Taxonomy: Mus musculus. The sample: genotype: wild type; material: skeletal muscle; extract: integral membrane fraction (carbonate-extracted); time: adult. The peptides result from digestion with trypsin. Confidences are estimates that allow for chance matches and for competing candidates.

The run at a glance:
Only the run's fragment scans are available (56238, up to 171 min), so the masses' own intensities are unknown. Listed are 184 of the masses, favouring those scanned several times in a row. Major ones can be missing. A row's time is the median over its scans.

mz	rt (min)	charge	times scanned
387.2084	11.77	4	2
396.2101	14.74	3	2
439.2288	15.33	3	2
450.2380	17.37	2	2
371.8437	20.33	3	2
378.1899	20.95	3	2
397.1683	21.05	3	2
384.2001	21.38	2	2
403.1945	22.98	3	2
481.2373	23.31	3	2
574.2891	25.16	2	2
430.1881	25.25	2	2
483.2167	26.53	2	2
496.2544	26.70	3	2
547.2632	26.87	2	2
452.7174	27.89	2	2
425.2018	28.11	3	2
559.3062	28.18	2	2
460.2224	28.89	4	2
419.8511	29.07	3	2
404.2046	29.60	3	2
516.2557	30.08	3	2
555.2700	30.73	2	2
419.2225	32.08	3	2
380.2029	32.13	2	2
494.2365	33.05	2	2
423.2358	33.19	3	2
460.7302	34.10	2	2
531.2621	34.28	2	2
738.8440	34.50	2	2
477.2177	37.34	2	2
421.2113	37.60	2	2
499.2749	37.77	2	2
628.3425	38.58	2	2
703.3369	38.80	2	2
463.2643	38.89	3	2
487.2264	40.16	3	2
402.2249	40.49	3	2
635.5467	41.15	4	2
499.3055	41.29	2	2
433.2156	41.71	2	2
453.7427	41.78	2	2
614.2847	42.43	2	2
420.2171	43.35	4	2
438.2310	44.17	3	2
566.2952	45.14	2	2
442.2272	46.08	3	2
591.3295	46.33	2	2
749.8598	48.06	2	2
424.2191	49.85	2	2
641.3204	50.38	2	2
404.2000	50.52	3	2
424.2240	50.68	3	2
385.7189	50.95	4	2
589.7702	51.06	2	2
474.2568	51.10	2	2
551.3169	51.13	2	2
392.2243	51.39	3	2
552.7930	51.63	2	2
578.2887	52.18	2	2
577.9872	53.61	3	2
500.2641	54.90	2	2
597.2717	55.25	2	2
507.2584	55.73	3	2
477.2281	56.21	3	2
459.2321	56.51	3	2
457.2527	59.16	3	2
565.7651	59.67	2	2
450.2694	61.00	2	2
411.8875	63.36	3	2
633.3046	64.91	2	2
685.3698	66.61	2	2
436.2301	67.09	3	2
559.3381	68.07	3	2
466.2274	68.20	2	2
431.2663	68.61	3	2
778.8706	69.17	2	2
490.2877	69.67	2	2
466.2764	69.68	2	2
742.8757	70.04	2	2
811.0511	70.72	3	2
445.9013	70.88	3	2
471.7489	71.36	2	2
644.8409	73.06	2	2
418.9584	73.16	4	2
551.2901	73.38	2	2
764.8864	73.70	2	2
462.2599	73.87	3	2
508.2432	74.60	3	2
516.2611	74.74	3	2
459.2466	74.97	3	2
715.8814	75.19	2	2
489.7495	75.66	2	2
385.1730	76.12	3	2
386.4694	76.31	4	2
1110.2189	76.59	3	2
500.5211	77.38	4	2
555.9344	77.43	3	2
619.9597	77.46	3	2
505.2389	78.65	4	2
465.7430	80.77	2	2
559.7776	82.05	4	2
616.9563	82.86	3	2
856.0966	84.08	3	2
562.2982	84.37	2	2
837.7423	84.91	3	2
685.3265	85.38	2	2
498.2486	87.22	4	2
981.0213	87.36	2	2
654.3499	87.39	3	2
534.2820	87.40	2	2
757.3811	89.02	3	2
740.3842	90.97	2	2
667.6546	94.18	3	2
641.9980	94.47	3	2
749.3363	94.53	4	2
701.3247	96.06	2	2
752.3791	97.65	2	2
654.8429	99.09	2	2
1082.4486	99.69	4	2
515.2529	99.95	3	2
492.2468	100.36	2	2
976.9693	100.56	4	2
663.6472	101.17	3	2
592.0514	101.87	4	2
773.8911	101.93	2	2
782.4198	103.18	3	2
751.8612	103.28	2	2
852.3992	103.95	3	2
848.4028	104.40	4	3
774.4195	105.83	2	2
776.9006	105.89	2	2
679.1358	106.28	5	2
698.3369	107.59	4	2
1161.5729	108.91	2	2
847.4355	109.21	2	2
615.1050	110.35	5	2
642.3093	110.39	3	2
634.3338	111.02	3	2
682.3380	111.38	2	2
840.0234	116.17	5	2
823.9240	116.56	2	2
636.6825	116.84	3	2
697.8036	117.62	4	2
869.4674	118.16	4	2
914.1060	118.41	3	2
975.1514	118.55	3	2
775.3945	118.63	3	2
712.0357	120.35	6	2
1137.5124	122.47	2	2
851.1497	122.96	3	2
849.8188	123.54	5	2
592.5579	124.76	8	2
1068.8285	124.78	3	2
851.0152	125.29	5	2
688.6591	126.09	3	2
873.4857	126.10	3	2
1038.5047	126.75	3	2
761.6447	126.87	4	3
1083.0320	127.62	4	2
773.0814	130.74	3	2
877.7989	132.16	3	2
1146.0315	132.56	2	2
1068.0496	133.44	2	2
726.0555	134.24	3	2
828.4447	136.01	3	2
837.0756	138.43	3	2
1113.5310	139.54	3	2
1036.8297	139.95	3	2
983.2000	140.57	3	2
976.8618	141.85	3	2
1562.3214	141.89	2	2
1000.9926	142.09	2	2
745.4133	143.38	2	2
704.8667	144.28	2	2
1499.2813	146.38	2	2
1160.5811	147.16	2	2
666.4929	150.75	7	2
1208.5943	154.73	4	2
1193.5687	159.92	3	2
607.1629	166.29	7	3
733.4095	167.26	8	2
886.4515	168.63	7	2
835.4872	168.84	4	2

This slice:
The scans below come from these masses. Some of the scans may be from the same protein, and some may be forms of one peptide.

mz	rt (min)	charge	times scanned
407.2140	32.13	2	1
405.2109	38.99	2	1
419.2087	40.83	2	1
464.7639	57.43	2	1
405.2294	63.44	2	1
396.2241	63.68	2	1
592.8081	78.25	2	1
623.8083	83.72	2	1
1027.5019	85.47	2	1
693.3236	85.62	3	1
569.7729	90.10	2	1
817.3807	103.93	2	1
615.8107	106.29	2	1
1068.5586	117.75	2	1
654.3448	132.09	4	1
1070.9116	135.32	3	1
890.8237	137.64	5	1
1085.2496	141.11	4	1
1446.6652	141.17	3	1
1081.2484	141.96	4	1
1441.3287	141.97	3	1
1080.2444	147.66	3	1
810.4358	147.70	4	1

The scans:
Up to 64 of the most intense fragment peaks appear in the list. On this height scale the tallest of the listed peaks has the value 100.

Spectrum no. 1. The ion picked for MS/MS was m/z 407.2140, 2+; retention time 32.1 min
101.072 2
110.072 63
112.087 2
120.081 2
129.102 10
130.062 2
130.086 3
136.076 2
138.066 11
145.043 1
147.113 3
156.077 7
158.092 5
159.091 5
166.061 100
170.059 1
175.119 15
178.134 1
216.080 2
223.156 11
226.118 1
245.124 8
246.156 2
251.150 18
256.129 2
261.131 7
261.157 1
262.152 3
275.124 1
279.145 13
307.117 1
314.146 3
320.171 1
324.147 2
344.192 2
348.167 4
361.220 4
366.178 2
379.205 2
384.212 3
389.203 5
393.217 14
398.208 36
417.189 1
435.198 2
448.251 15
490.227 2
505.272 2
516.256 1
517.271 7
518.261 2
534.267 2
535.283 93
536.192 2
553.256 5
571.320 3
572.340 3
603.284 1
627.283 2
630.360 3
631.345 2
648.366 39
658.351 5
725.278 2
Assignments: y1 +R at 175.119 | y2 +S at 262.152 | y3 +V at 361.220 | y4 +S at 448.251 | y5 +S at 535.283 | y6 +L at 648.366 | b1 +(fo)-H at 166.061 | b2 +L at 279.145 | b3 +S at 366.178 | y1-NH3 at 158.092 | y2-NH3 at 245.124 | y3-NH3 at 344.192 | y5-H2O at 517.271 | y5-NH3 at 518.261 | y6-H2O at 630.360 | y6-NH3 at 631.345 | b2-H2O at 261.131 | b3-H2O at 348.167 | b4-H2O at 435.198 | b5-H2O at 534.267 | a1 at 138.066 | a2 at 251.150 | precursor-H2O^2 at 398.208 | imm. H at 110.072 | imm. R-NH3 at 112.087
Candidates:
* (fo)-HLSSVSR: 90%

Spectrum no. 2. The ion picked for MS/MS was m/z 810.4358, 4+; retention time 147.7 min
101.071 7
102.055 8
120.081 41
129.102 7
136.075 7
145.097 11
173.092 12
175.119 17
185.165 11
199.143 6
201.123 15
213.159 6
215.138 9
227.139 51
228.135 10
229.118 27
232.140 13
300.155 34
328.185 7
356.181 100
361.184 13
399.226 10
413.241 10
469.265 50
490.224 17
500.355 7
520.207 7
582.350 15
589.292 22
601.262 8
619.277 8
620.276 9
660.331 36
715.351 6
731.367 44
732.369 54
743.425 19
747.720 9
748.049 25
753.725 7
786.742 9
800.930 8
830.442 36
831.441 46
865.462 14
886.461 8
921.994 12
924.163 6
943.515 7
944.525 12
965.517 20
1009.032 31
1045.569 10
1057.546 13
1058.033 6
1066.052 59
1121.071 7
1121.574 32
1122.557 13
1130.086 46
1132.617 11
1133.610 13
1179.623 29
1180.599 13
Assignments: y1 +R at 175.119 | y4 +VIL at 500.355 | y12^2 at 743.425 | y13^2 +D at 800.930 | y14^2 +E at 865.462 | y15^2 +L at 921.994 | y16^2 +S at 965.517 | y17^2 +S at 1009.032 | y18^2 +N at 1066.052 | y19^2 +Q at 1130.086 | y19^3 at 753.725 | y20^2 +V at 1179.623 | y20^3 at 786.742 | y23^3 +ADI at 886.461 | y24^3 +L at 924.163 | b2 +(fo)-VV at 227.139 | b3 +E at 356.181 | b4 +L at 469.265 | b5 +L at 582.350 | y18-NH3^2 at 1057.546 | y19-H2O^2 at 1121.071 | y19-NH3^2 at 1121.574 | a2 at 199.143 | a3 at 328.185 | internal IV-CO at 185.165 | internal SL at 201.123 | internal IV at 213.159 | internal VQ at 228.135 | internal VE at 229.118 | internal LAD at 300.155 | internal ADIV at 399.226 | internal LLAD at 413.241 | imm. Q at 101.071 | imm. E at 102.055
Candidates:
* (fo)-VVELLADIVQNSSLEDSQIEKERDVILR: 85%
* anything else: 15%

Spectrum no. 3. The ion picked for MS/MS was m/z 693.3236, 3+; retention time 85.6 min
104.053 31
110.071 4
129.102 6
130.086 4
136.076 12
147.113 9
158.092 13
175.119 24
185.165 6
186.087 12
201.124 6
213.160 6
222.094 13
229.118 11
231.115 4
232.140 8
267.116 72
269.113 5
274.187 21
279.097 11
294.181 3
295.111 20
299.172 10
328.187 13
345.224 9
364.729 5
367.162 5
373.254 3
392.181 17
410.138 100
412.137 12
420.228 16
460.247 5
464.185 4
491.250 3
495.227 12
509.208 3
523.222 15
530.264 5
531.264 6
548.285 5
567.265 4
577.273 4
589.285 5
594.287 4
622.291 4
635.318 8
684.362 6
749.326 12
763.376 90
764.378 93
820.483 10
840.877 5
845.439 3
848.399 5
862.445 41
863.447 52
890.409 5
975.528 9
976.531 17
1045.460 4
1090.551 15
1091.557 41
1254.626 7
Assignments: y1 +R at 175.119 | y2 +G at 232.140 | y3 +I at 345.224 | y4 +D at 460.247 | y5 +E at 589.285 | y6 +C(cam) at 749.326 | y7 +V at 848.399 | y15^2 at 840.877 | y16^2 +V at 890.409 | b2 +NA at 186.087 | b3 +L at 299.172 | b11^2 at 567.265 | a2 at 158.092 | imm. H at 110.071
Candidates:
* NALVSHLDGTTPVC(cam)EDIGR, carrying an aluminium ion in place of three protons (+23.958 Da) at an undetermined site: 40%
* anything else: 60%

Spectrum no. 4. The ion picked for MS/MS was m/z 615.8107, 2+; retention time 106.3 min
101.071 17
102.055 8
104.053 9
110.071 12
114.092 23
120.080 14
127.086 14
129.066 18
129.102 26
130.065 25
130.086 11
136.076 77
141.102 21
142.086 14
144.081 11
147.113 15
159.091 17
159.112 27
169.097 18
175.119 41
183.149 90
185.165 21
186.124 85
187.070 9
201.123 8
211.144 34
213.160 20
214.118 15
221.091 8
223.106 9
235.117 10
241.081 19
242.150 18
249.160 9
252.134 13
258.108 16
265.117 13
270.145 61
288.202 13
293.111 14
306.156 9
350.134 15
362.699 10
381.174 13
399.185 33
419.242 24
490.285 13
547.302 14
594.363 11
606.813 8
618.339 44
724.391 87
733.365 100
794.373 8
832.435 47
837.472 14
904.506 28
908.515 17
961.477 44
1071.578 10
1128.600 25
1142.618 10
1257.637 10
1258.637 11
Assignments: y1 +R at 175.119 | y2 +L at 288.202 | y3 +M at 419.242 | y4 +Q at 547.302 | y5 +A at 618.339 | y6 +D at 733.365 | y7 +V at 832.435 | y8 +E at 961.477 | b1 +(fo)-I at 142.086 | b2 +Q at 270.145 | b3 +E at 399.185 | b2-H2O at 252.134 | b3-H2O at 381.174 | b7-H2O at 794.373 | a1 at 114.092 | a2 at 242.150 | imm. Q at 101.071 | imm. E at 102.055 | imm. M at 104.053
Candidates:
* (fo)-IQEVDAQMLR: 85%
* anything else: 15%

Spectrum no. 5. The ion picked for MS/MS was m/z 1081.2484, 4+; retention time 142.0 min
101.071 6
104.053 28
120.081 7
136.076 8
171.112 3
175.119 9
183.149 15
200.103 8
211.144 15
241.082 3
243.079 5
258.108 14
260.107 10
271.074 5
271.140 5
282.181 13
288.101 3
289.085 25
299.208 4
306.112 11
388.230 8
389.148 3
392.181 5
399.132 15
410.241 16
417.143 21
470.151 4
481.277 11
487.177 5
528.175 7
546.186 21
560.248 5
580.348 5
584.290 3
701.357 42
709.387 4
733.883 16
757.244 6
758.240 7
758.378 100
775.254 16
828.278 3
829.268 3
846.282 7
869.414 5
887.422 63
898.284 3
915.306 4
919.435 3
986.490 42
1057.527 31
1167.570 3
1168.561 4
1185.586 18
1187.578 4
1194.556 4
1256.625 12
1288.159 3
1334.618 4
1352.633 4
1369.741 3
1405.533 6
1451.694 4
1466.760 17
Assignments: y1 +R at 175.119 | y3 +NV at 388.230 | y6 +PSE at 701.357 | y7 +G at 758.378 | y8 +E at 887.422 | y9 +V at 986.490 | y10 +A at 1057.527 | y11 +Q at 1185.586 | y12 +A at 1256.625 | y14 +PL at 1466.760 | y14^2 at 733.883 | b2 +(fo)-EM at 289.085 | b3 +Q at 417.143 | b4 +E at 546.186 | b6 +ND at 775.254 | b12 at 1405.533 | y8-H2O at 869.414 | y11-H2O at 1167.570 | y11-NH3 at 1168.561 | y11-H2O^2 at 584.290 | b2-H2O at 271.074 | b3-H2O at 399.132 | b4-H2O at 528.175 | b6-H2O at 757.244 | b7-H2O at 828.278 | b7-NH3 at 829.268 | b8-H2O at 915.306 | a3 at 389.148 | internal AV at 171.112 | internal PL-CO at 183.149 | internal AQ at 200.103 | internal PL at 211.144 | internal QE at 258.108 | internal MQ at 260.107 | internal AQA at 271.140 | internal PLA at 282.181 | internal DYL at 392.181 | internal PLAQ at 410.241 | internal PLAQA at 481.277 | internal QEND at 487.177 | internal PLAQAV at 580.348 | imm. Q at 101.071 | imm. M at 104.053 | imm. F at 120.081 | imm. Y at 136.076
Candidates:
* (fo)-EMQENDASMQNVVFDYLHATAFQGTPLAQAVEGPSENVR: 30%
* anything else: 70%

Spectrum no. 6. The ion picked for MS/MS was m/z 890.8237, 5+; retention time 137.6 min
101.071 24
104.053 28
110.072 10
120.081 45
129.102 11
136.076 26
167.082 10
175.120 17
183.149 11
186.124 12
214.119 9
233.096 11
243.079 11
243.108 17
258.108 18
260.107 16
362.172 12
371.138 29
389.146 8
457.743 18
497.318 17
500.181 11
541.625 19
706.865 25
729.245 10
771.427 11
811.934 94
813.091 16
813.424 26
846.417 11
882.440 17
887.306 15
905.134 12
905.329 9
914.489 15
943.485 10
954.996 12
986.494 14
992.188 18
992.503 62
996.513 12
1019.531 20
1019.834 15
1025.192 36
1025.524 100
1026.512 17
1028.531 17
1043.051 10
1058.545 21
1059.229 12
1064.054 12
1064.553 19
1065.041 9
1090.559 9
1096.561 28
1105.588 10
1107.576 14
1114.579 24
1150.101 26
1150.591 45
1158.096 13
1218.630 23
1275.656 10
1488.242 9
Assignments: y1 +R at 175.120 | y8 at 914.489 | y8^2 at 457.743 | y13^2 at 706.865 | y15^2 +PL at 811.934 | y15^3 at 541.625 | y18^2 +QGT at 954.996 | y19^2 +F at 1028.531 | y20^2 +A at 1064.054 | y21^2 +T at 1114.579 | y22^2 +A at 1150.101 | y23^2 +H at 1218.630 | y28^3 at 1025.192 | b3 +EMQ at 389.146 | b8 at 905.329 | y9-H2O at 1025.524 | y9-NH3 at 1026.512 | y17-NH3^2 at 882.440 | y19-H2O^2 at 1019.531 | y21-H2O^2 at 1105.588 | b2-H2O at 243.079 | b3-H2O at 371.138 | b4-H2O at 500.181 | b6-H2O at 729.245 | b8-H2O at 887.306 | a2 at 233.096 | internal NV-CO at 186.124 | internal NV at 214.119 | internal QN at 243.108 | internal QE at 258.108 | internal MQ at 260.107 | internal VFD at 362.172 | imm. Q at 101.071 | imm. M at 104.053 | imm. H at 110.072 | imm. F at 120.081 | imm. Y at 136.076 | y20^2 isotope at 1064.553
Candidates:
* EMQENDASMQNVVFDYLHATAFQGTPLAQAVEGPSENVRR: 90%

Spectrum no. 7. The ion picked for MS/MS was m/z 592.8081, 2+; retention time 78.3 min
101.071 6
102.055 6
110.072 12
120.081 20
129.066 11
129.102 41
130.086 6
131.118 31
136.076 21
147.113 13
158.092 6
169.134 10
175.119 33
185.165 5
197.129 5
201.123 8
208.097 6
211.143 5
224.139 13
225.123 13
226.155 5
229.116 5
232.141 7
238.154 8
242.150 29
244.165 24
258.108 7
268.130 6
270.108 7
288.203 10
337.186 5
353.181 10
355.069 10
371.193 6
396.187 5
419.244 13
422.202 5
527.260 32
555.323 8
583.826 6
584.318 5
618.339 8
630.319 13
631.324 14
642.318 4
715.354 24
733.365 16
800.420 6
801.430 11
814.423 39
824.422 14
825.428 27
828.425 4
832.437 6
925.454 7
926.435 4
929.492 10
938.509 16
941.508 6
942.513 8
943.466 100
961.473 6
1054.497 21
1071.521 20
Relative to scan 4, this peptide measures about 46.01 Da lighter. The peaks in common include scan 4's y1, y2, y3 and y5.
Assignments: y1 +R at 175.119 | y2 +L at 288.203 | y3 +M at 419.244 | y5 +AQ at 618.339 | y6 +D(-h2o) at 715.354 | y7 +V at 814.423 | y8 +E at 943.466 | y9 +Q at 1071.521 | b2 +IQ at 242.150 | b3 +E at 371.193 | y1-NH3 at 158.092 | y8-H2O at 925.454 | y8-NH3 at 926.435 | y9-NH3 at 1054.497 | y9-H2O^2 at 527.260 | b2-H2O at 224.139 | b2-NH3 at 225.123 | b3-H2O at 353.181 | internal EV-CO at 201.123 | internal EV at 229.116 | internal QE at 258.108 | internal VD(-h2o)A at 268.130 | internal VD(-h2o)AQ at 396.187 | imm. Q at 101.071 | imm. E at 102.055
Candidates:
* IQEVD(-h2o)AQMLR: 85%
* anything else: 15%

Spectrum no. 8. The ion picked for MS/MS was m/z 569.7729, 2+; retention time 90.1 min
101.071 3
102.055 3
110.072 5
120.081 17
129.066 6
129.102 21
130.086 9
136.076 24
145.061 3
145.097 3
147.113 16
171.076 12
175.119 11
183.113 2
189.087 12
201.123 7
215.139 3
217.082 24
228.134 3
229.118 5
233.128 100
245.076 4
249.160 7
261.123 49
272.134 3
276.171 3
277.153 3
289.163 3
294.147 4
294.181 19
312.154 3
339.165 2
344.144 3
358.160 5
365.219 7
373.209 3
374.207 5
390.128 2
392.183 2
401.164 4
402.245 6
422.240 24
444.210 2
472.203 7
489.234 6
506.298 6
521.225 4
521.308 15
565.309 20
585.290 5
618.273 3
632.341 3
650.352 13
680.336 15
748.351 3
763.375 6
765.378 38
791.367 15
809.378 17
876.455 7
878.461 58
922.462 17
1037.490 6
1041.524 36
Assignments: y1 +R at 175.119 | y2 +N at 289.163 | y3 +L at 402.245 | y4 +Y at 565.309 | y5 +D at 680.336 | y6 +T(fo) at 809.378 | y7 +L at 922.462 | y8 +D at 1037.490 | b2 +TD at 217.082 | y2-NH3 at 272.134 | y6-H2O at 791.367 | b3-H2O at 312.154 | a2 at 189.087 | internal DLT(fo) at 358.160 | internal DYL at 392.183 | internal LT(fo)DY at 521.225 | imm. Y at 136.076
Candidates:
* TDLT(fo)DYLNR: 90%

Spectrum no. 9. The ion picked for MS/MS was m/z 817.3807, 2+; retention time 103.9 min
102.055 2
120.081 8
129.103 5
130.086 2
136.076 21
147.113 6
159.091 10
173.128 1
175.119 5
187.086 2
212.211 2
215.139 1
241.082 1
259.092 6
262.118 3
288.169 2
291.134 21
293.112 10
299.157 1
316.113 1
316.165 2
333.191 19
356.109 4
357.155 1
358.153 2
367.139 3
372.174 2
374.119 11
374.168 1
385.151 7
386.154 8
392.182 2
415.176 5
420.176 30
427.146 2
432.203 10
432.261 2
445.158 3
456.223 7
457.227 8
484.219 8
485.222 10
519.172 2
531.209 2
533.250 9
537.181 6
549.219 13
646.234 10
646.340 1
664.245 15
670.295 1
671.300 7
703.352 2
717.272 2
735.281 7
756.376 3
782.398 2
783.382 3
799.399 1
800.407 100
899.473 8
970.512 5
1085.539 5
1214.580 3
Assignments: y1 +R at 175.119 | y3 +PC(cam) at 432.203 | y4 +T at 533.250 | y6 +GL at 703.352 | y7 +P at 800.407 | y8 +V at 899.473 | y9 +A at 970.512 | y10 +D at 1085.539 | y11 +E at 1214.580 | b2 +(fo)-VY at 291.134 | b3 +E at 420.176 | b4 +E at 549.219 | b5 +D at 664.245 | b6 +A at 735.281 | y3-NH3 at 415.176 | y7-H2O at 782.398 | y7-NH3 at 783.382 | b4-H2O at 531.209 | b5-H2O at 646.234 | b6-H2O at 717.272 | a3 at 392.182 | internal LT at 215.139 | internal EE-H2O at 241.082 | internal EE at 259.092 | internal YE at 293.112 | internal EDA at 316.113 | internal EED-H2O at 356.109 | internal EED at 374.119 | internal EEDA at 445.158 | internal YEED at 537.181 | imm. E at 102.055 | imm. Y at 136.076
Candidates:
* (fo)-VYEEDAVPGLTPC(cam)R: 90%

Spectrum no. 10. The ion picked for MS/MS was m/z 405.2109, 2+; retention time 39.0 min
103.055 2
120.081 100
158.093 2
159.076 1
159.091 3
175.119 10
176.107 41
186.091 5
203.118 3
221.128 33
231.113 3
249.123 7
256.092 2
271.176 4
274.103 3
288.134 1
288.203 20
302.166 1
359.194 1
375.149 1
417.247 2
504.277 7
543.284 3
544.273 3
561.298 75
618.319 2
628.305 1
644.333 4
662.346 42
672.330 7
Assignments: y1 +R at 175.119 | y2 +I at 288.203 | y3 +E at 417.247 | y4 +S at 504.277 | y5 +G at 561.298 | y6 +T at 662.346 | b2 +FT at 249.123 | y1-NH3 at 158.093 | y2-NH3 at 271.176 | y5-H2O at 543.284 | y5-NH3 at 544.273 | y6-H2O at 644.333 | b2-H2O at 231.113 | b3-H2O at 288.134 | a2 at 221.128 | internal TG at 159.076 | internal GSE-H2O at 256.092 | internal GSE at 274.103 | internal TGSE at 375.149 | imm. F at 120.081
Candidates:
* FTGSEIR: 99%

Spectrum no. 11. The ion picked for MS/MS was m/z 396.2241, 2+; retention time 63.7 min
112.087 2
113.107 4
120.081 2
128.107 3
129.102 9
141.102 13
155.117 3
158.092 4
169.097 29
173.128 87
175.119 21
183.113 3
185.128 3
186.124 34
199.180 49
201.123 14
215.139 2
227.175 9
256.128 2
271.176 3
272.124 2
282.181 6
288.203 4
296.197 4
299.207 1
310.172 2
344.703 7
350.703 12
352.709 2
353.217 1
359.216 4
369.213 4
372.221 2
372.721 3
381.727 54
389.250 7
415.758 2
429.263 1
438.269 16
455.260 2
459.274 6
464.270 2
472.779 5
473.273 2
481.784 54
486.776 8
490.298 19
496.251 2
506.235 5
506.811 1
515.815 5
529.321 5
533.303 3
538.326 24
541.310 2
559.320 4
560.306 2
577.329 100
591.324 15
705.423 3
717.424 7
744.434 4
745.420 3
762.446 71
Assignments: y1 +R at 175.119 | y5 at 591.324 | y6^2 +L at 352.709 | b2 +SL at 201.123 | b5 +LT(-h2o)Y at 560.306 | y1-NH3 at 158.092 | b2-H2O at 183.113 | b3-H2O at 296.197 | a2 at 173.128 | imm. R-NH3 at 112.087
Candidates:
* SLLT(-h2o)YGR: 35%
* anything else: 65%

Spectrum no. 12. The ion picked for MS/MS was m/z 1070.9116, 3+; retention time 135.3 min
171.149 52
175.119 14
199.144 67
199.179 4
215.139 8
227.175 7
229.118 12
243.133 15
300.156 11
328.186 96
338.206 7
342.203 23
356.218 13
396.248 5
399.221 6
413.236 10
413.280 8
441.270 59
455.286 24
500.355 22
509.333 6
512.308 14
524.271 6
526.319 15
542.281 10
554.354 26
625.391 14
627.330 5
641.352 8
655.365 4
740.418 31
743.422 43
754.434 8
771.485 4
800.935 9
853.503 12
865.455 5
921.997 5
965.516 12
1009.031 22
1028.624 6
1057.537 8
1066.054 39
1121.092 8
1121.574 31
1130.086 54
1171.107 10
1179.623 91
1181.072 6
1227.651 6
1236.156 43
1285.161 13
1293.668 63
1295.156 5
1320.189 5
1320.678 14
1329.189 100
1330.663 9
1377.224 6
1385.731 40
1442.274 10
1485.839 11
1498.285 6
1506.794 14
Relative to scan 2, this peptide measures about 28.00 Da lighter. The peaks in common include that scan's y13^2, y14^2, y15^2, y16^2, y17^2, y18^2, y19^2 and y20^2. Shifted by that mass: that scan's b2 to 199.144, b3 to 328.186, b4 to 441.270, b5 to 554.354.
Assignments: y1 +R at 175.119 | y4 +VIL at 500.355 | y6 +RD at 771.485 | y8 +KE at 1028.624 | y12 at 1485.839 | y12^2 at 743.422 | y13^2 +D at 800.935 | y14^2 +E at 865.455 | y15^2 +L at 921.997 | y16^2 +S at 965.516 | y17^2 +S at 1009.031 | y18^2 +N at 1066.054 | y19^2 +Q at 1130.086 | y20^2 +V at 1179.623 | y21^2 +I at 1236.156 | y22^2 +D at 1293.668 | y23^2 +A at 1329.189 | y24^2 +L at 1385.731 | y25^2 +L at 1442.274 | y26^2 +E at 1506.794 | b2 +VV at 199.144 | b3 +E at 328.186 | b4 +L at 441.270 | b5 +L at 554.354 | b6 +A at 625.391 | b7 +D at 740.418 | b8 +I at 853.503 | y18-NH3^2 at 1057.537 | y19-NH3^2 at 1121.574 | y20-NH3^2 at 1171.107 | y21-NH3^2 at 1227.651 | y22-NH3^2 at 1285.161 | y23-H2O^2 at 1320.189 | y23-NH3^2 at 1320.678 | y24-NH3^2 at 1377.224 | y26-NH3^2 at 1498.285 | a2 at 171.149 | internal LL-CO at 199.179 | internal EL-CO at 215.139 | internal LL at 227.175 | internal VE at 229.118 | internal EL at 243.133 | internal LAD at 300.156 | internal ELL-H2O at 338.206 | internal VEL at 342.203 | internal ELL at 356.218 | internal ADIV at 399.221 | internal LLAD at 413.236 | internal VELL at 455.286
Candidates:
* VVELLADIVQNSSLEDSQIEKERDVILR: 99%

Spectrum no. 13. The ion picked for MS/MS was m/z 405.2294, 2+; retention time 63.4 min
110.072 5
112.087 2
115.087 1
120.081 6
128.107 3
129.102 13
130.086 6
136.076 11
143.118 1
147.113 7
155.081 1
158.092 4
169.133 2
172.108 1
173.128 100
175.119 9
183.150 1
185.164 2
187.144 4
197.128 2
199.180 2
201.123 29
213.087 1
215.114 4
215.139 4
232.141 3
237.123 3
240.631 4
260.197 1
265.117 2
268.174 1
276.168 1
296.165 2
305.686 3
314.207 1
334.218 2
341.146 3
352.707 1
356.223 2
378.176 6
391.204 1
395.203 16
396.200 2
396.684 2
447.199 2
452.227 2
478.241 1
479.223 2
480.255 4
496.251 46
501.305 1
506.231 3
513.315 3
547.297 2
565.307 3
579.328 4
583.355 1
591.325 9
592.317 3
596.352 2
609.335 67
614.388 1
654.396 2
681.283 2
Assignments: y1 +R at 175.119 | y2 +G at 232.141 | y3 +Y at 395.203 | y4 +T at 496.251 | y5 +L at 609.335 | b2 +SL at 201.123 | b3 +L at 314.207 | y1-NH3 at 158.092 | y2-NH3 at 215.114 | y3-NH3 at 378.176 | y4-H2O at 478.241 | y4-NH3 at 479.223 | y5-H2O at 591.325 | y5-H2O^2 at 296.165 | y6-H2O^2 at 352.707 | a2 at 173.128 | internal LT-CO at 187.144 | internal LT-H2O at 197.128 | internal LT at 215.139 | internal TY-CO at 237.123 | internal TY at 265.117 | imm. R-NH3 at 112.087 | imm. Y at 136.076
Candidates:
* SLLTYGR: 99%

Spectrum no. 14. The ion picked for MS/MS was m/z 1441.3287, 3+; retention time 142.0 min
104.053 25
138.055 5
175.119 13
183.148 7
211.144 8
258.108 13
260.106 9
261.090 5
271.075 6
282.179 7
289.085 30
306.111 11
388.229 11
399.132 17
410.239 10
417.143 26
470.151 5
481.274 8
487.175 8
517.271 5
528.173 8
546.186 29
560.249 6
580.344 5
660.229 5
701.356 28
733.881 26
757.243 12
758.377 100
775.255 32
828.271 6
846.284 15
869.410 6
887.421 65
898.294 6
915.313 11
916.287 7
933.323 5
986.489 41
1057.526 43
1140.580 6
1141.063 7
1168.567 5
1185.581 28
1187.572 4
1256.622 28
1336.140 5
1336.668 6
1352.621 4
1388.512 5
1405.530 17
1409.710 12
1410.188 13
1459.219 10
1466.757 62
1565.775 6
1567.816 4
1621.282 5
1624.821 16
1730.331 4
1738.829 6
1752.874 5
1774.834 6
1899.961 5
Assignments: y1 +R at 175.119 | y3 +NV at 388.229 | y4 +E at 517.271 | y6 +PS at 701.356 | y7 +G at 758.377 | y8 +E at 887.421 | y9 +V at 986.489 | y10 +A at 1057.526 | y11 +Q at 1185.581 | y12 +A at 1256.622 | y14 +PL at 1466.757 | y14^2 at 733.881 | y15 +T at 1567.816 | y16 +G at 1624.821 | y17 +Q at 1752.874 | y18 +F at 1899.961 | y22^2 at 1140.580 | y25^2 +DYL at 1336.140 | y27^2 +VF at 1459.219 | y29^2 +NV at 1565.775 | y32^2 +SMQ at 1738.829 | b2 +(fo)-EM at 289.085 | b3 +Q at 417.143 | b4 +E at 546.186 | b5 +N at 660.229 | b6 +D at 775.255 | b7 +A at 846.284 | b8 +S at 933.323 | b12 at 1405.530 | y8-H2O at 869.410 | y11-NH3 at 1168.567 | y30-NH3^2 at 1621.282 | y32-NH3^2 at 1730.331 | b2-H2O at 271.075 | b3-H2O at 399.132 | b4-H2O at 528.173 | b6-H2O at 757.243 | b7-H2O at 828.271 | b8-H2O at 915.313 | b8-NH3 at 916.287 | b12-NH3 at 1388.512 | a2 at 261.090 | internal PL-CO at 183.148 | internal PL at 211.144 | internal QE at 258.108 | internal MQ at 260.106 | internal PLA at 282.179 | internal PLAQ at 410.239 | internal PLAQA at 481.274 | internal QEND at 487.175 | internal PLAQAV at 580.344 | imm. M at 104.053
Candidates:
* (fo)-EMQENDASMQNVVFDYLHATAFQGTPLAQAVEGPSENVR: 75%
* anything else: 25%

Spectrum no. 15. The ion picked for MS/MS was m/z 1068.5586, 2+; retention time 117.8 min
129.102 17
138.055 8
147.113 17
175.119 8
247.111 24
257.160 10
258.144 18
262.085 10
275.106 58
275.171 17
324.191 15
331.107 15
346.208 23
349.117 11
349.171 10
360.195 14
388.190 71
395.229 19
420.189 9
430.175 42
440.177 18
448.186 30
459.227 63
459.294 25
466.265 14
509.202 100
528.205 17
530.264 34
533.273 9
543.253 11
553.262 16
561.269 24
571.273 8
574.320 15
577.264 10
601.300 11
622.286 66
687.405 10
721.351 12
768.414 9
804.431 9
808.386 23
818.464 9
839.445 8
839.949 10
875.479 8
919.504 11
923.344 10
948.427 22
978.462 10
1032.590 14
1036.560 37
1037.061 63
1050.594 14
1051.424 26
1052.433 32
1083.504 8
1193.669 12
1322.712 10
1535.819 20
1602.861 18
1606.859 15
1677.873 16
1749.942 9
Assignments: y1 +K at 147.113 | y2 +Q at 275.171 | y3 +A at 346.208 | y4 +L at 459.294 | y5 +D at 574.320 | y6 +L at 687.405 | y10 at 1193.669 | y11 +E at 1322.712 | y14 +GGV at 1535.819 | y14^2 at 768.414 | y15 +A at 1606.859 | y16 +A at 1677.873 | y16^2 at 839.445 | b2 +(fo)-M(ox)V at 275.106 | b3 +L at 388.190 | b4 +A at 459.227 | b5 +A at 530.264 | b6 +A at 601.300 | y1-H2O at 129.102 | y2-H2O at 257.160 | y2-NH3 at 258.144 | b3-CH4SO at 324.191 | b4-CH4SO at 395.229 | b5-CH4SO at 466.265 | a2 at 247.111 | a3 at 360.195 | precursor-CH4SO^2 at 1036.560 | y16^2 isotope at 839.949 | precursor-CH4SO^2 isotope at 1037.061
Candidates:
* (fo)-M(ox)VLAAAGGVEHQQLLDLAQK: 90%

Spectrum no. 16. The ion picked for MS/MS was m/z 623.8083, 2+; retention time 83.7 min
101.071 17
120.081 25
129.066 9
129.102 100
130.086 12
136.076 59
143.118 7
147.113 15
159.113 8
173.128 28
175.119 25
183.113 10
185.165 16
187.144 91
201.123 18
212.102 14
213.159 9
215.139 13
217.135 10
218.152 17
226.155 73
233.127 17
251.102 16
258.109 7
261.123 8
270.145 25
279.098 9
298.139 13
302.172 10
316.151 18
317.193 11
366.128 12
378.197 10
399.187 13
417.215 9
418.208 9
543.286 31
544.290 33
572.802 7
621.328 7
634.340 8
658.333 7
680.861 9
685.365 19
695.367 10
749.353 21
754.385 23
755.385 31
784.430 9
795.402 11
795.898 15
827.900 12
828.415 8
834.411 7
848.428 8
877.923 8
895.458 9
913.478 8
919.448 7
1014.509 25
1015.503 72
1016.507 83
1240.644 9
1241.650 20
Assignments: y1 +R at 175.119 | y5 at 634.340 | y6 +D at 749.353 | y7 +V at 848.428 | b2 +(fo)-IQ at 270.145 | b3 +E at 399.187 | y3-NH3 at 418.208 | y6-CH4SO at 685.365 | y7-CH4SO at 784.430 | y8-CH4SO at 913.478 | imm. Q at 101.071
Candidates:
* (fo)-IQEVDAQM(ox)LR: 40%
* anything else: 60%

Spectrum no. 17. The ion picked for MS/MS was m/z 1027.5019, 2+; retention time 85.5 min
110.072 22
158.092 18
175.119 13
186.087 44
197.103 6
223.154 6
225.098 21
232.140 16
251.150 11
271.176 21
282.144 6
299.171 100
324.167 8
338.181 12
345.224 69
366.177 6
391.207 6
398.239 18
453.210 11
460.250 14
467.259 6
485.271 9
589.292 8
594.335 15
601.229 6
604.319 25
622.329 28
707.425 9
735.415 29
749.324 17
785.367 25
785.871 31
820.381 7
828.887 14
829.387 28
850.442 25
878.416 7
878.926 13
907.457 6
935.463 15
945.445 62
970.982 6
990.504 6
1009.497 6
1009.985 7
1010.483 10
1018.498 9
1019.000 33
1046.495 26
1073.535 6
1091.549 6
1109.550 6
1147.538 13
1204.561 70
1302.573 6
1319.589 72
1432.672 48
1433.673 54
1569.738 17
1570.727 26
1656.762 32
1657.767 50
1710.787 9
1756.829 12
Assignments: y1 +R at 175.119 | y2 +G at 232.140 | y3 +I at 345.224 | y4 +D at 460.250 | y5 +E at 589.292 | y6 +C(cam) at 749.324 | y8 +PV at 945.445 | y9 +T at 1046.495 | y10 +T at 1147.538 | y11 +G at 1204.561 | y12 +D at 1319.589 | y13 +L at 1432.672 | y14 +H at 1569.738 | y14^2 at 785.367 | y15 +S at 1656.762 | y15^2 at 828.887 | y16^2 +V at 878.416 | b2 +NA at 186.087 | b3 +L at 299.171 | b4 +V at 398.239 | b5 +S at 485.271 | b6 +H at 622.329 | b7 +L at 735.415 | b8 +D at 850.442 | b9 +G at 907.457 | b11 +TT at 1109.550 | y12-NH3 at 1302.573 | b3-NH3 at 282.144 | b5-H2O at 467.259 | b6-H2O at 604.319 | b10-H2O at 990.504 | b11-H2O at 1091.549 | a2 at 158.092 | a3 at 271.176 | a6 at 594.335 | precursor-H2O^2 at 1018.498 | internal SH-CO at 197.103 | internal HL-CO at 223.154 | internal SH at 225.098 | internal HL at 251.150 | internal VSH at 324.167 | internal SHL at 338.181 | internal HLD at 366.177 | internal SHLD at 453.210 | internal PVC(cam)ED at 601.229 | imm. H at 110.072 | y14^2 isotope at 785.871 | y13 isotope at 1433.673 | y15 isotope at 1657.767
Candidates:
* NALVSHLDGTTPVC(cam)EDIGR: 99%

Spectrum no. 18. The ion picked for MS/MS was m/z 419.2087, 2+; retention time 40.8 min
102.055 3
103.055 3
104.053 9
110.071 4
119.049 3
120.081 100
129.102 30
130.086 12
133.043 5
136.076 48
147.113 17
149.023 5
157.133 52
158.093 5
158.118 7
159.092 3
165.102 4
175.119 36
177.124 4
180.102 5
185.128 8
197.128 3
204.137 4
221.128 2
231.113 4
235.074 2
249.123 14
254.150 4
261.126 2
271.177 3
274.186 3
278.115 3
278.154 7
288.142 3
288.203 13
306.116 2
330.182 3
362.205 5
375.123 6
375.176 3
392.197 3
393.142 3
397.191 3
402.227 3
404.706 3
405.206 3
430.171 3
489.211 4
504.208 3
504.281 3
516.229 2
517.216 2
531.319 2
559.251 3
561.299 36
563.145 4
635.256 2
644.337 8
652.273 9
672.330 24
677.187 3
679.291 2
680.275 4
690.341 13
Against scan 10, the neutral mass is about 28.00 Da heavier. The peaks in common include that scan's y1, y2, y4 and y5. Moved by the same mass: scan 10's y6 to 690.341.
Assignments: y1 +R at 175.119 | y2 +I at 288.203 | y4 +SE at 504.281 | y5 +G at 561.299 | y6 +T(fo) at 690.341 | y1-NH3 at 158.093 | y2-NH3 at 271.177 | y6-H2O at 672.330 | a2 at 249.123 | imm. E at 102.055 | imm. F at 120.081
Candidates:
* FT(fo)GSEIR: 65%
* (fo)-FTGSEIR: 15%
* FTGS(fo)EIR: 5%
These differ only in where the modification sits.

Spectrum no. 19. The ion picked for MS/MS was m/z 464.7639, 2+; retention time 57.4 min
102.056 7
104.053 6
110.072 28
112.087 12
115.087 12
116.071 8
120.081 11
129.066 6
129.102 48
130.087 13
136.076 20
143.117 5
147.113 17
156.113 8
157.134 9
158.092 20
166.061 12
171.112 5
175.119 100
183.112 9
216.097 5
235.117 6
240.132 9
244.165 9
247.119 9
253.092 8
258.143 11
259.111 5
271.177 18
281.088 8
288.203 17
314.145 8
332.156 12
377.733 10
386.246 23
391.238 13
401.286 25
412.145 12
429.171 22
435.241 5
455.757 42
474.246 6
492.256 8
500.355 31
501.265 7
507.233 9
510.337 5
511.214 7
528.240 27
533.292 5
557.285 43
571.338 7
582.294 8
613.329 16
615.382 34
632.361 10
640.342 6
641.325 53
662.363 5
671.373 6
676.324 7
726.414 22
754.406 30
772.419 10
Assignments: y1 +R at 175.119 | y2 +L at 288.203 | y3 +I at 401.286 | y4 +V at 500.355 | y5 +D at 615.382 | y6^2 +R at 386.246 | b2 +(fo)-ER at 314.145 | b3 +D at 429.171 | b4 +V at 528.240 | b5 +I at 641.325 | b6 +L at 754.406 | y1-NH3 at 158.092 | y2-NH3 at 271.177 | y6-NH3^2 at 377.733 | b3-NH3 at 412.145 | b4-NH3 at 511.214 | a5 at 613.329 | a6 at 726.414 | precursor-H2O^2 at 455.757 | imm. E at 102.056 | imm. R-NH3 at 112.087
Candidates:
* (fo)-ERDVILR: 80%
* anything else: 20%

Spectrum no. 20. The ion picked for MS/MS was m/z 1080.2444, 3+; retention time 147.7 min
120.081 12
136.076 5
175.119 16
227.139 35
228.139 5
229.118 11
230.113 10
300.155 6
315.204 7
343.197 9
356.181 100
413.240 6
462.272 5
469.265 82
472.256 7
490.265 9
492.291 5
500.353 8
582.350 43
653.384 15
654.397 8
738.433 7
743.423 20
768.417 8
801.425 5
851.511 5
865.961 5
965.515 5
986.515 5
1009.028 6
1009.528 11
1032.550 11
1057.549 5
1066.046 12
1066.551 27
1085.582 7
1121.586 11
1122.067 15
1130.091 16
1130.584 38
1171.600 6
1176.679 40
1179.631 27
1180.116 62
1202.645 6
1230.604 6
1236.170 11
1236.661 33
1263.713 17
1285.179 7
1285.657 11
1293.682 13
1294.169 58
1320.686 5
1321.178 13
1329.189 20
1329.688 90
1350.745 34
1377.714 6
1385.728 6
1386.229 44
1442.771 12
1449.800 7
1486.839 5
Same neutral mass as scan 2, in a different charge state and at about the same time. The peaks in common include that scan's y1, y4, y12^2, y16^2, y17^2, y18^2, y19^2 and y20^2.
Assignments: y1 +R at 175.119 | y4 +VIL at 500.353 | y12^2 at 743.423 | y16^2 at 965.515 | y17^2 +S at 1009.028 | y18^2 +N at 1066.046 | y19^2 +Q at 1130.091 | y20^2 +V at 1179.631 | y21^2 +I at 1236.170 | y22^2 +D at 1293.682 | y23^2 +A at 1329.189 | y24^2 +L at 1385.728 | b2 +(fo)-VV at 227.139 | b3 +E at 356.181 | b4 +L at 469.265 | b5 +L at 582.350 | b6 +A at 653.384 | b7 +D at 768.417 | y18-NH3^2 at 1057.549 | y19-NH3^2 at 1121.586 | y22-NH3^2 at 1285.179 | y23-NH3^2 at 1320.686 | internal VE at 229.118 | internal LAD at 300.155 | internal LLAD at 413.240 | y17^2 isotope at 1009.528 | y18^2 isotope at 1066.551 | y19^2 isotope at 1130.584 | y23-NH3^2 isotope at 1321.178
Candidates:
* (fo)-VVELLADIVQNSSLEDSQIEKERDVILR: 90%

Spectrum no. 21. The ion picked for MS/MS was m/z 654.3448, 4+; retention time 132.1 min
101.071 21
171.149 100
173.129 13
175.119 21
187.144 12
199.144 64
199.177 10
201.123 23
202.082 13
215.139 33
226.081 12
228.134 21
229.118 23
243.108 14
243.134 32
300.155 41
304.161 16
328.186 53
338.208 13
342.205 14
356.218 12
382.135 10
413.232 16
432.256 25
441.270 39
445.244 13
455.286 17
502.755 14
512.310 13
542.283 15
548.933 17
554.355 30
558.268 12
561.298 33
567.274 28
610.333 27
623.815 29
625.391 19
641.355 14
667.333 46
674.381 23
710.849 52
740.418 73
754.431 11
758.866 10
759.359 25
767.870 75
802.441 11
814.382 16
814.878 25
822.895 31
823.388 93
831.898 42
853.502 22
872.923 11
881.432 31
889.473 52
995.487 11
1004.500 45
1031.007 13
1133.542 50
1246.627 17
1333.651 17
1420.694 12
Compared with scan 12, this peptide measures about 596.36 Da lighter. Recurring here: scan 12's b2, b3, b4, b5, b6, b7, b8 and y1. Shifted by that mass, divided by the ion's charge: scan 12's y8 to 432.256 (y3 here), y12 to 889.473 (y7 here), y12^2 to 445.244 (y7^2 here), y13^2 to 502.755 (y8^2 here), y14^2 to 567.274 (y9^2 here).
Assignments: y1 +R at 175.119 | y2 +E at 304.161 | y3 +K at 432.256 | y4 +E at 561.298 | y5 +I at 674.381 | y6 +Q at 802.441 | y7 +S at 889.473 | y7^2 at 445.244 | y8 +D at 1004.500 | y8^2 at 502.755 | y9 +E at 1133.542 | y9^2 at 567.274 | y10 +L at 1246.627 | y10^2 at 623.815 | y11 +S at 1333.651 | y11^2 at 667.333 | y12 +S at 1420.694 | y12^2 at 710.849 | y13^2 +N at 767.870 | y14^2 +Q at 831.898 | y15^2 +V at 881.432 | y17^2 +DI at 995.487 | y18^2 +A at 1031.007 | b2 +VV at 199.144 | b3 +E at 328.186 | b4 +L at 441.270 | b5 +L at 554.355 | b6 +A at 625.391 | b7 +D at 740.418 | b8 +I at 853.502 | y9-H2O^2 at 558.268 | y13-H2O^2 at 758.866 | y13-NH3^2 at 759.359 | y14-H2O^2 at 822.895 | y14-NH3^2 at 823.388 | y15-NH3^2 at 872.923 | a2 at 171.149 | internal SL-CO at 173.129 | internal SL at 201.123 | internal NS at 202.082 | internal EL-CO at 215.139 | internal VQ at 228.134 | internal VE at 229.118 | internal QN at 243.108 | internal EL at 243.134 | internal LAD at 300.155 | internal ELL-H2O at 338.208 | internal VEL at 342.205 | internal ELL at 356.218 | internal VELL at 455.286 | imm. Q at 101.071
Candidates:
* VVELLADIVQNSSLEDSQIEKER: 99%

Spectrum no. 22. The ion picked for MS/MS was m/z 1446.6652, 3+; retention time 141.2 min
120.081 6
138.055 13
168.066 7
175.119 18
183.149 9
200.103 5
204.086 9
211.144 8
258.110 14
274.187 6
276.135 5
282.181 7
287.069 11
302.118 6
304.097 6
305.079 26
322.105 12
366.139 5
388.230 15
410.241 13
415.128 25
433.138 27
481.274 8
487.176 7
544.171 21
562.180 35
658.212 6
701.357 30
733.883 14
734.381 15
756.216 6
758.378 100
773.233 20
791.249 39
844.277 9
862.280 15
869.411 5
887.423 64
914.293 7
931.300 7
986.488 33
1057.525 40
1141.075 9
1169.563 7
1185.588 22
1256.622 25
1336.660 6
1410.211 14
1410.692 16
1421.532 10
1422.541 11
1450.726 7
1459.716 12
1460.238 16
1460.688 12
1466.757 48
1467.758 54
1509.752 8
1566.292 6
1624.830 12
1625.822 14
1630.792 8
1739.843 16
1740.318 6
Assignments: y1 +R at 175.119 | y2 +V at 274.187 | y3 +N at 388.230 | y6 +PSE at 701.357 | y7 +G at 758.378 | y8 +E at 887.423 | y9 +V at 986.488 | y10 +A at 1057.525 | y11 +Q at 1185.588 | y12 +A at 1256.622 | y14 +PL at 1466.757 | y14^2 at 733.883 | y16 +GT at 1624.830 | b2 +(fo)-EM(ox) at 305.079 | b3 +Q at 433.138 | b4 +E at 562.180 | b6 +ND at 791.249 | b7 +A at 862.280 | b12 at 1421.532 | y8-H2O at 869.411 | b2-H2O at 287.069 | b3-H2O at 415.128 | b4-H2O at 544.171 | b5-H2O at 658.212 | b6-H2O at 773.233 | b7-H2O at 844.277 | b8-H2O at 931.300 | internal PL-CO at 183.149 | internal AQ at 200.103 | internal PL at 211.144 | internal QE at 258.110 | internal FQ at 276.135 | internal PLA at 282.181 | internal PLAQ at 410.241 | internal PLAQA at 481.274 | internal QEND at 487.176 | imm. F at 120.081 | y14^2 isotope at 734.381 | b12 isotope at 1422.541 | y14 isotope at 1467.758 | y16 isotope at 1625.822
Candidates:
* (fo)-EM(ox)QENDASMQNVVFDYLHATAFQGTPLAQAVEGPSENVR: 40%
* anything else: 60%

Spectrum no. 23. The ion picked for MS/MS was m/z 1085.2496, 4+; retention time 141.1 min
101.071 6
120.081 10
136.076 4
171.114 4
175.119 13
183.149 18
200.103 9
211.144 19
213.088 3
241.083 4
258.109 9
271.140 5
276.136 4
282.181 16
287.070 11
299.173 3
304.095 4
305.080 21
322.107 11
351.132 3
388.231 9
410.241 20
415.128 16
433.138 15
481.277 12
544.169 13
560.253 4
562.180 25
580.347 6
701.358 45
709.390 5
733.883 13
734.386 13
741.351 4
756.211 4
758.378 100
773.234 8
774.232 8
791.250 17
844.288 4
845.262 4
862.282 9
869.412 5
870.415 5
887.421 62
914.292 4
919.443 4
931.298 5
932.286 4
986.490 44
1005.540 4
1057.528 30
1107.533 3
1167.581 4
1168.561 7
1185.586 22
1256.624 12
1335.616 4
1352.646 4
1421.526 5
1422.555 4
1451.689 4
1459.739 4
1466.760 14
Assignments: y1 +R at 175.119 | y3 +NV at 388.231 | y6 +PSE at 701.358 | y7 +G at 758.378 | y8 +E at 887.421 | y9 +V at 986.490 | y10 +A at 1057.528 | y11 +Q at 1185.586 | y12 +A at 1256.624 | y14 +PL at 1466.760 | y14^2 at 733.883 | b2 +(fo)-EM(ox) at 305.080 | b3 +Q at 433.138 | b4 +E at 562.180 | b6 +ND at 791.250 | b7 +A at 862.282 | b12 at 1421.526 | y7-NH3 at 741.351 | y8-H2O at 869.412 | y11-H2O at 1167.581 | y11-NH3 at 1168.561 | b2-CH4SO at 241.083 | b2-H2O at 287.070 | b3-H2O at 415.128 | b4-H2O at 544.169 | b6-H2O at 773.234 | b7-NH3 at 845.262 | b8-NH3 at 932.286 | internal AV at 171.114 | internal PL-CO at 183.149 | internal AQ at 200.103 | internal PL at 211.144 | internal QE at 258.109 | internal AQA at 271.140 | internal FQ at 276.136 | internal PLA at 282.181 | internal QAV at 299.173 | internal PLAQ at 410.241 | internal PLAQA at 481.277 | internal PLAQAV at 580.347 | imm. Q at 101.071 | imm. F at 120.081 | imm. Y at 136.076 | y14^2 isotope at 734.386 | b6-H2O isotope at 774.232 | y8-H2O isotope at 870.415
Candidates:
* (fo)-EM(ox)QENDASMQNVVFDYLHATAFQGTPLAQAVEGPSENVR: 35%
* anything else: 65%

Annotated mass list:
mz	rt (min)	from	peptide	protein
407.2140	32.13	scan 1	(fo)-HLSSVSR	Uqcrc1
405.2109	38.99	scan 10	FTGSEIR	Uqcrc1 (or a close relative)
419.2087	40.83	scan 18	FT(fo)GSEIR (site uncertain)	Uqcrc1 (or a close relative)
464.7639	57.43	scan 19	(fo)-ERDVILR (uncertain)	Uqcrc1, if the peptide is right
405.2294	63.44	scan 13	SLLTYGR	Uqcrc1
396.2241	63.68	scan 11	SLLT(-h2o)YGR (only a guess)	Uqcrc1, if the peptide is right
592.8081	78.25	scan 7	IQEVD(-h2o)AQMLR	Uqcrc1
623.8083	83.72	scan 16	(fo)-IQEVDAQM(ox)LR (only a guess)	Uqcrc1, if the peptide is right
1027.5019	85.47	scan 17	NALVSHLDGTTPVC(cam)EDIGR	Uqcrc1
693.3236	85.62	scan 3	NALVSHLDGTTPVC(cam)EDIGR with an aluminium ion in place of three protons (+23.958 Da); the site is not settled (only a guess)	Uqcrc1, if the peptide is right
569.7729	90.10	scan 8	TDLT(fo)DYLNR	Uqcrc1
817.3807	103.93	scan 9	(fo)-VYEEDAVPGLTPC(cam)R	Uqcrc1
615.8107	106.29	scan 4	(fo)-IQEVDAQMLR	Uqcrc1
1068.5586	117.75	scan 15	(fo)-M(ox)VLAAAGGVEHQQLLDLAQK	Uqcrc1
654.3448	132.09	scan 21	VVELLADIVQNSSLEDSQIEKER	Uqcrc1
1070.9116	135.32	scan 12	VVELLADIVQNSSLEDSQIEKERDVILR	Uqcrc1
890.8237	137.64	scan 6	EMQENDASMQNVVFDYLHATAFQGTPLAQAVEGPSENVRR	Uqcrc1
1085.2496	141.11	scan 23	(fo)-EM(ox)QENDASMQNVVFDYLHATAFQGTPLAQAVEGPSENVR (only a guess)	Uqcrc1, if the peptide is right
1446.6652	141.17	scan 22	(fo)-EM(ox)QENDASMQNVVFDYLHATAFQGTPLAQAVEGPSENVR (only a guess)	Uqcrc1, if the peptide is right
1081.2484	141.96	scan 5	(fo)-EMQENDASMQNVVFDYLHATAFQGTPLAQAVEGPSENVR (only a guess)	Uqcrc1, if the peptide is right
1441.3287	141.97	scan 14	(fo)-EMQENDASMQNVVFDYLHATAFQGTPLAQAVEGPSENVR (uncertain)	Uqcrc1, if the peptide is right
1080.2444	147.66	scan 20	(fo)-VVELLADIVQNSSLEDSQIEKERDVILR	Uqcrc1
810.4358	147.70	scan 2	(fo)-VVELLADIVQNSSLEDSQIEKERDVILR	Uqcrc1

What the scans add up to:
- Scans 1, 2, 4, 6, 7, 8, 9, 10, 12, 13, 15, 17, 18, 20 and 21: 11 peptides of Cytochrome b-c1 complex subunit 1, mitochondrial (Uqcrc1, Q9CZ13). These scans cover residues 143-210, 214-222, 229-276, 397-422 and 433-442 of its 480 residues. 1 of the peptides could also come from a close relative. Scans 3, 5, 11, 14, 16, 19, 22 and 23 may belong here too.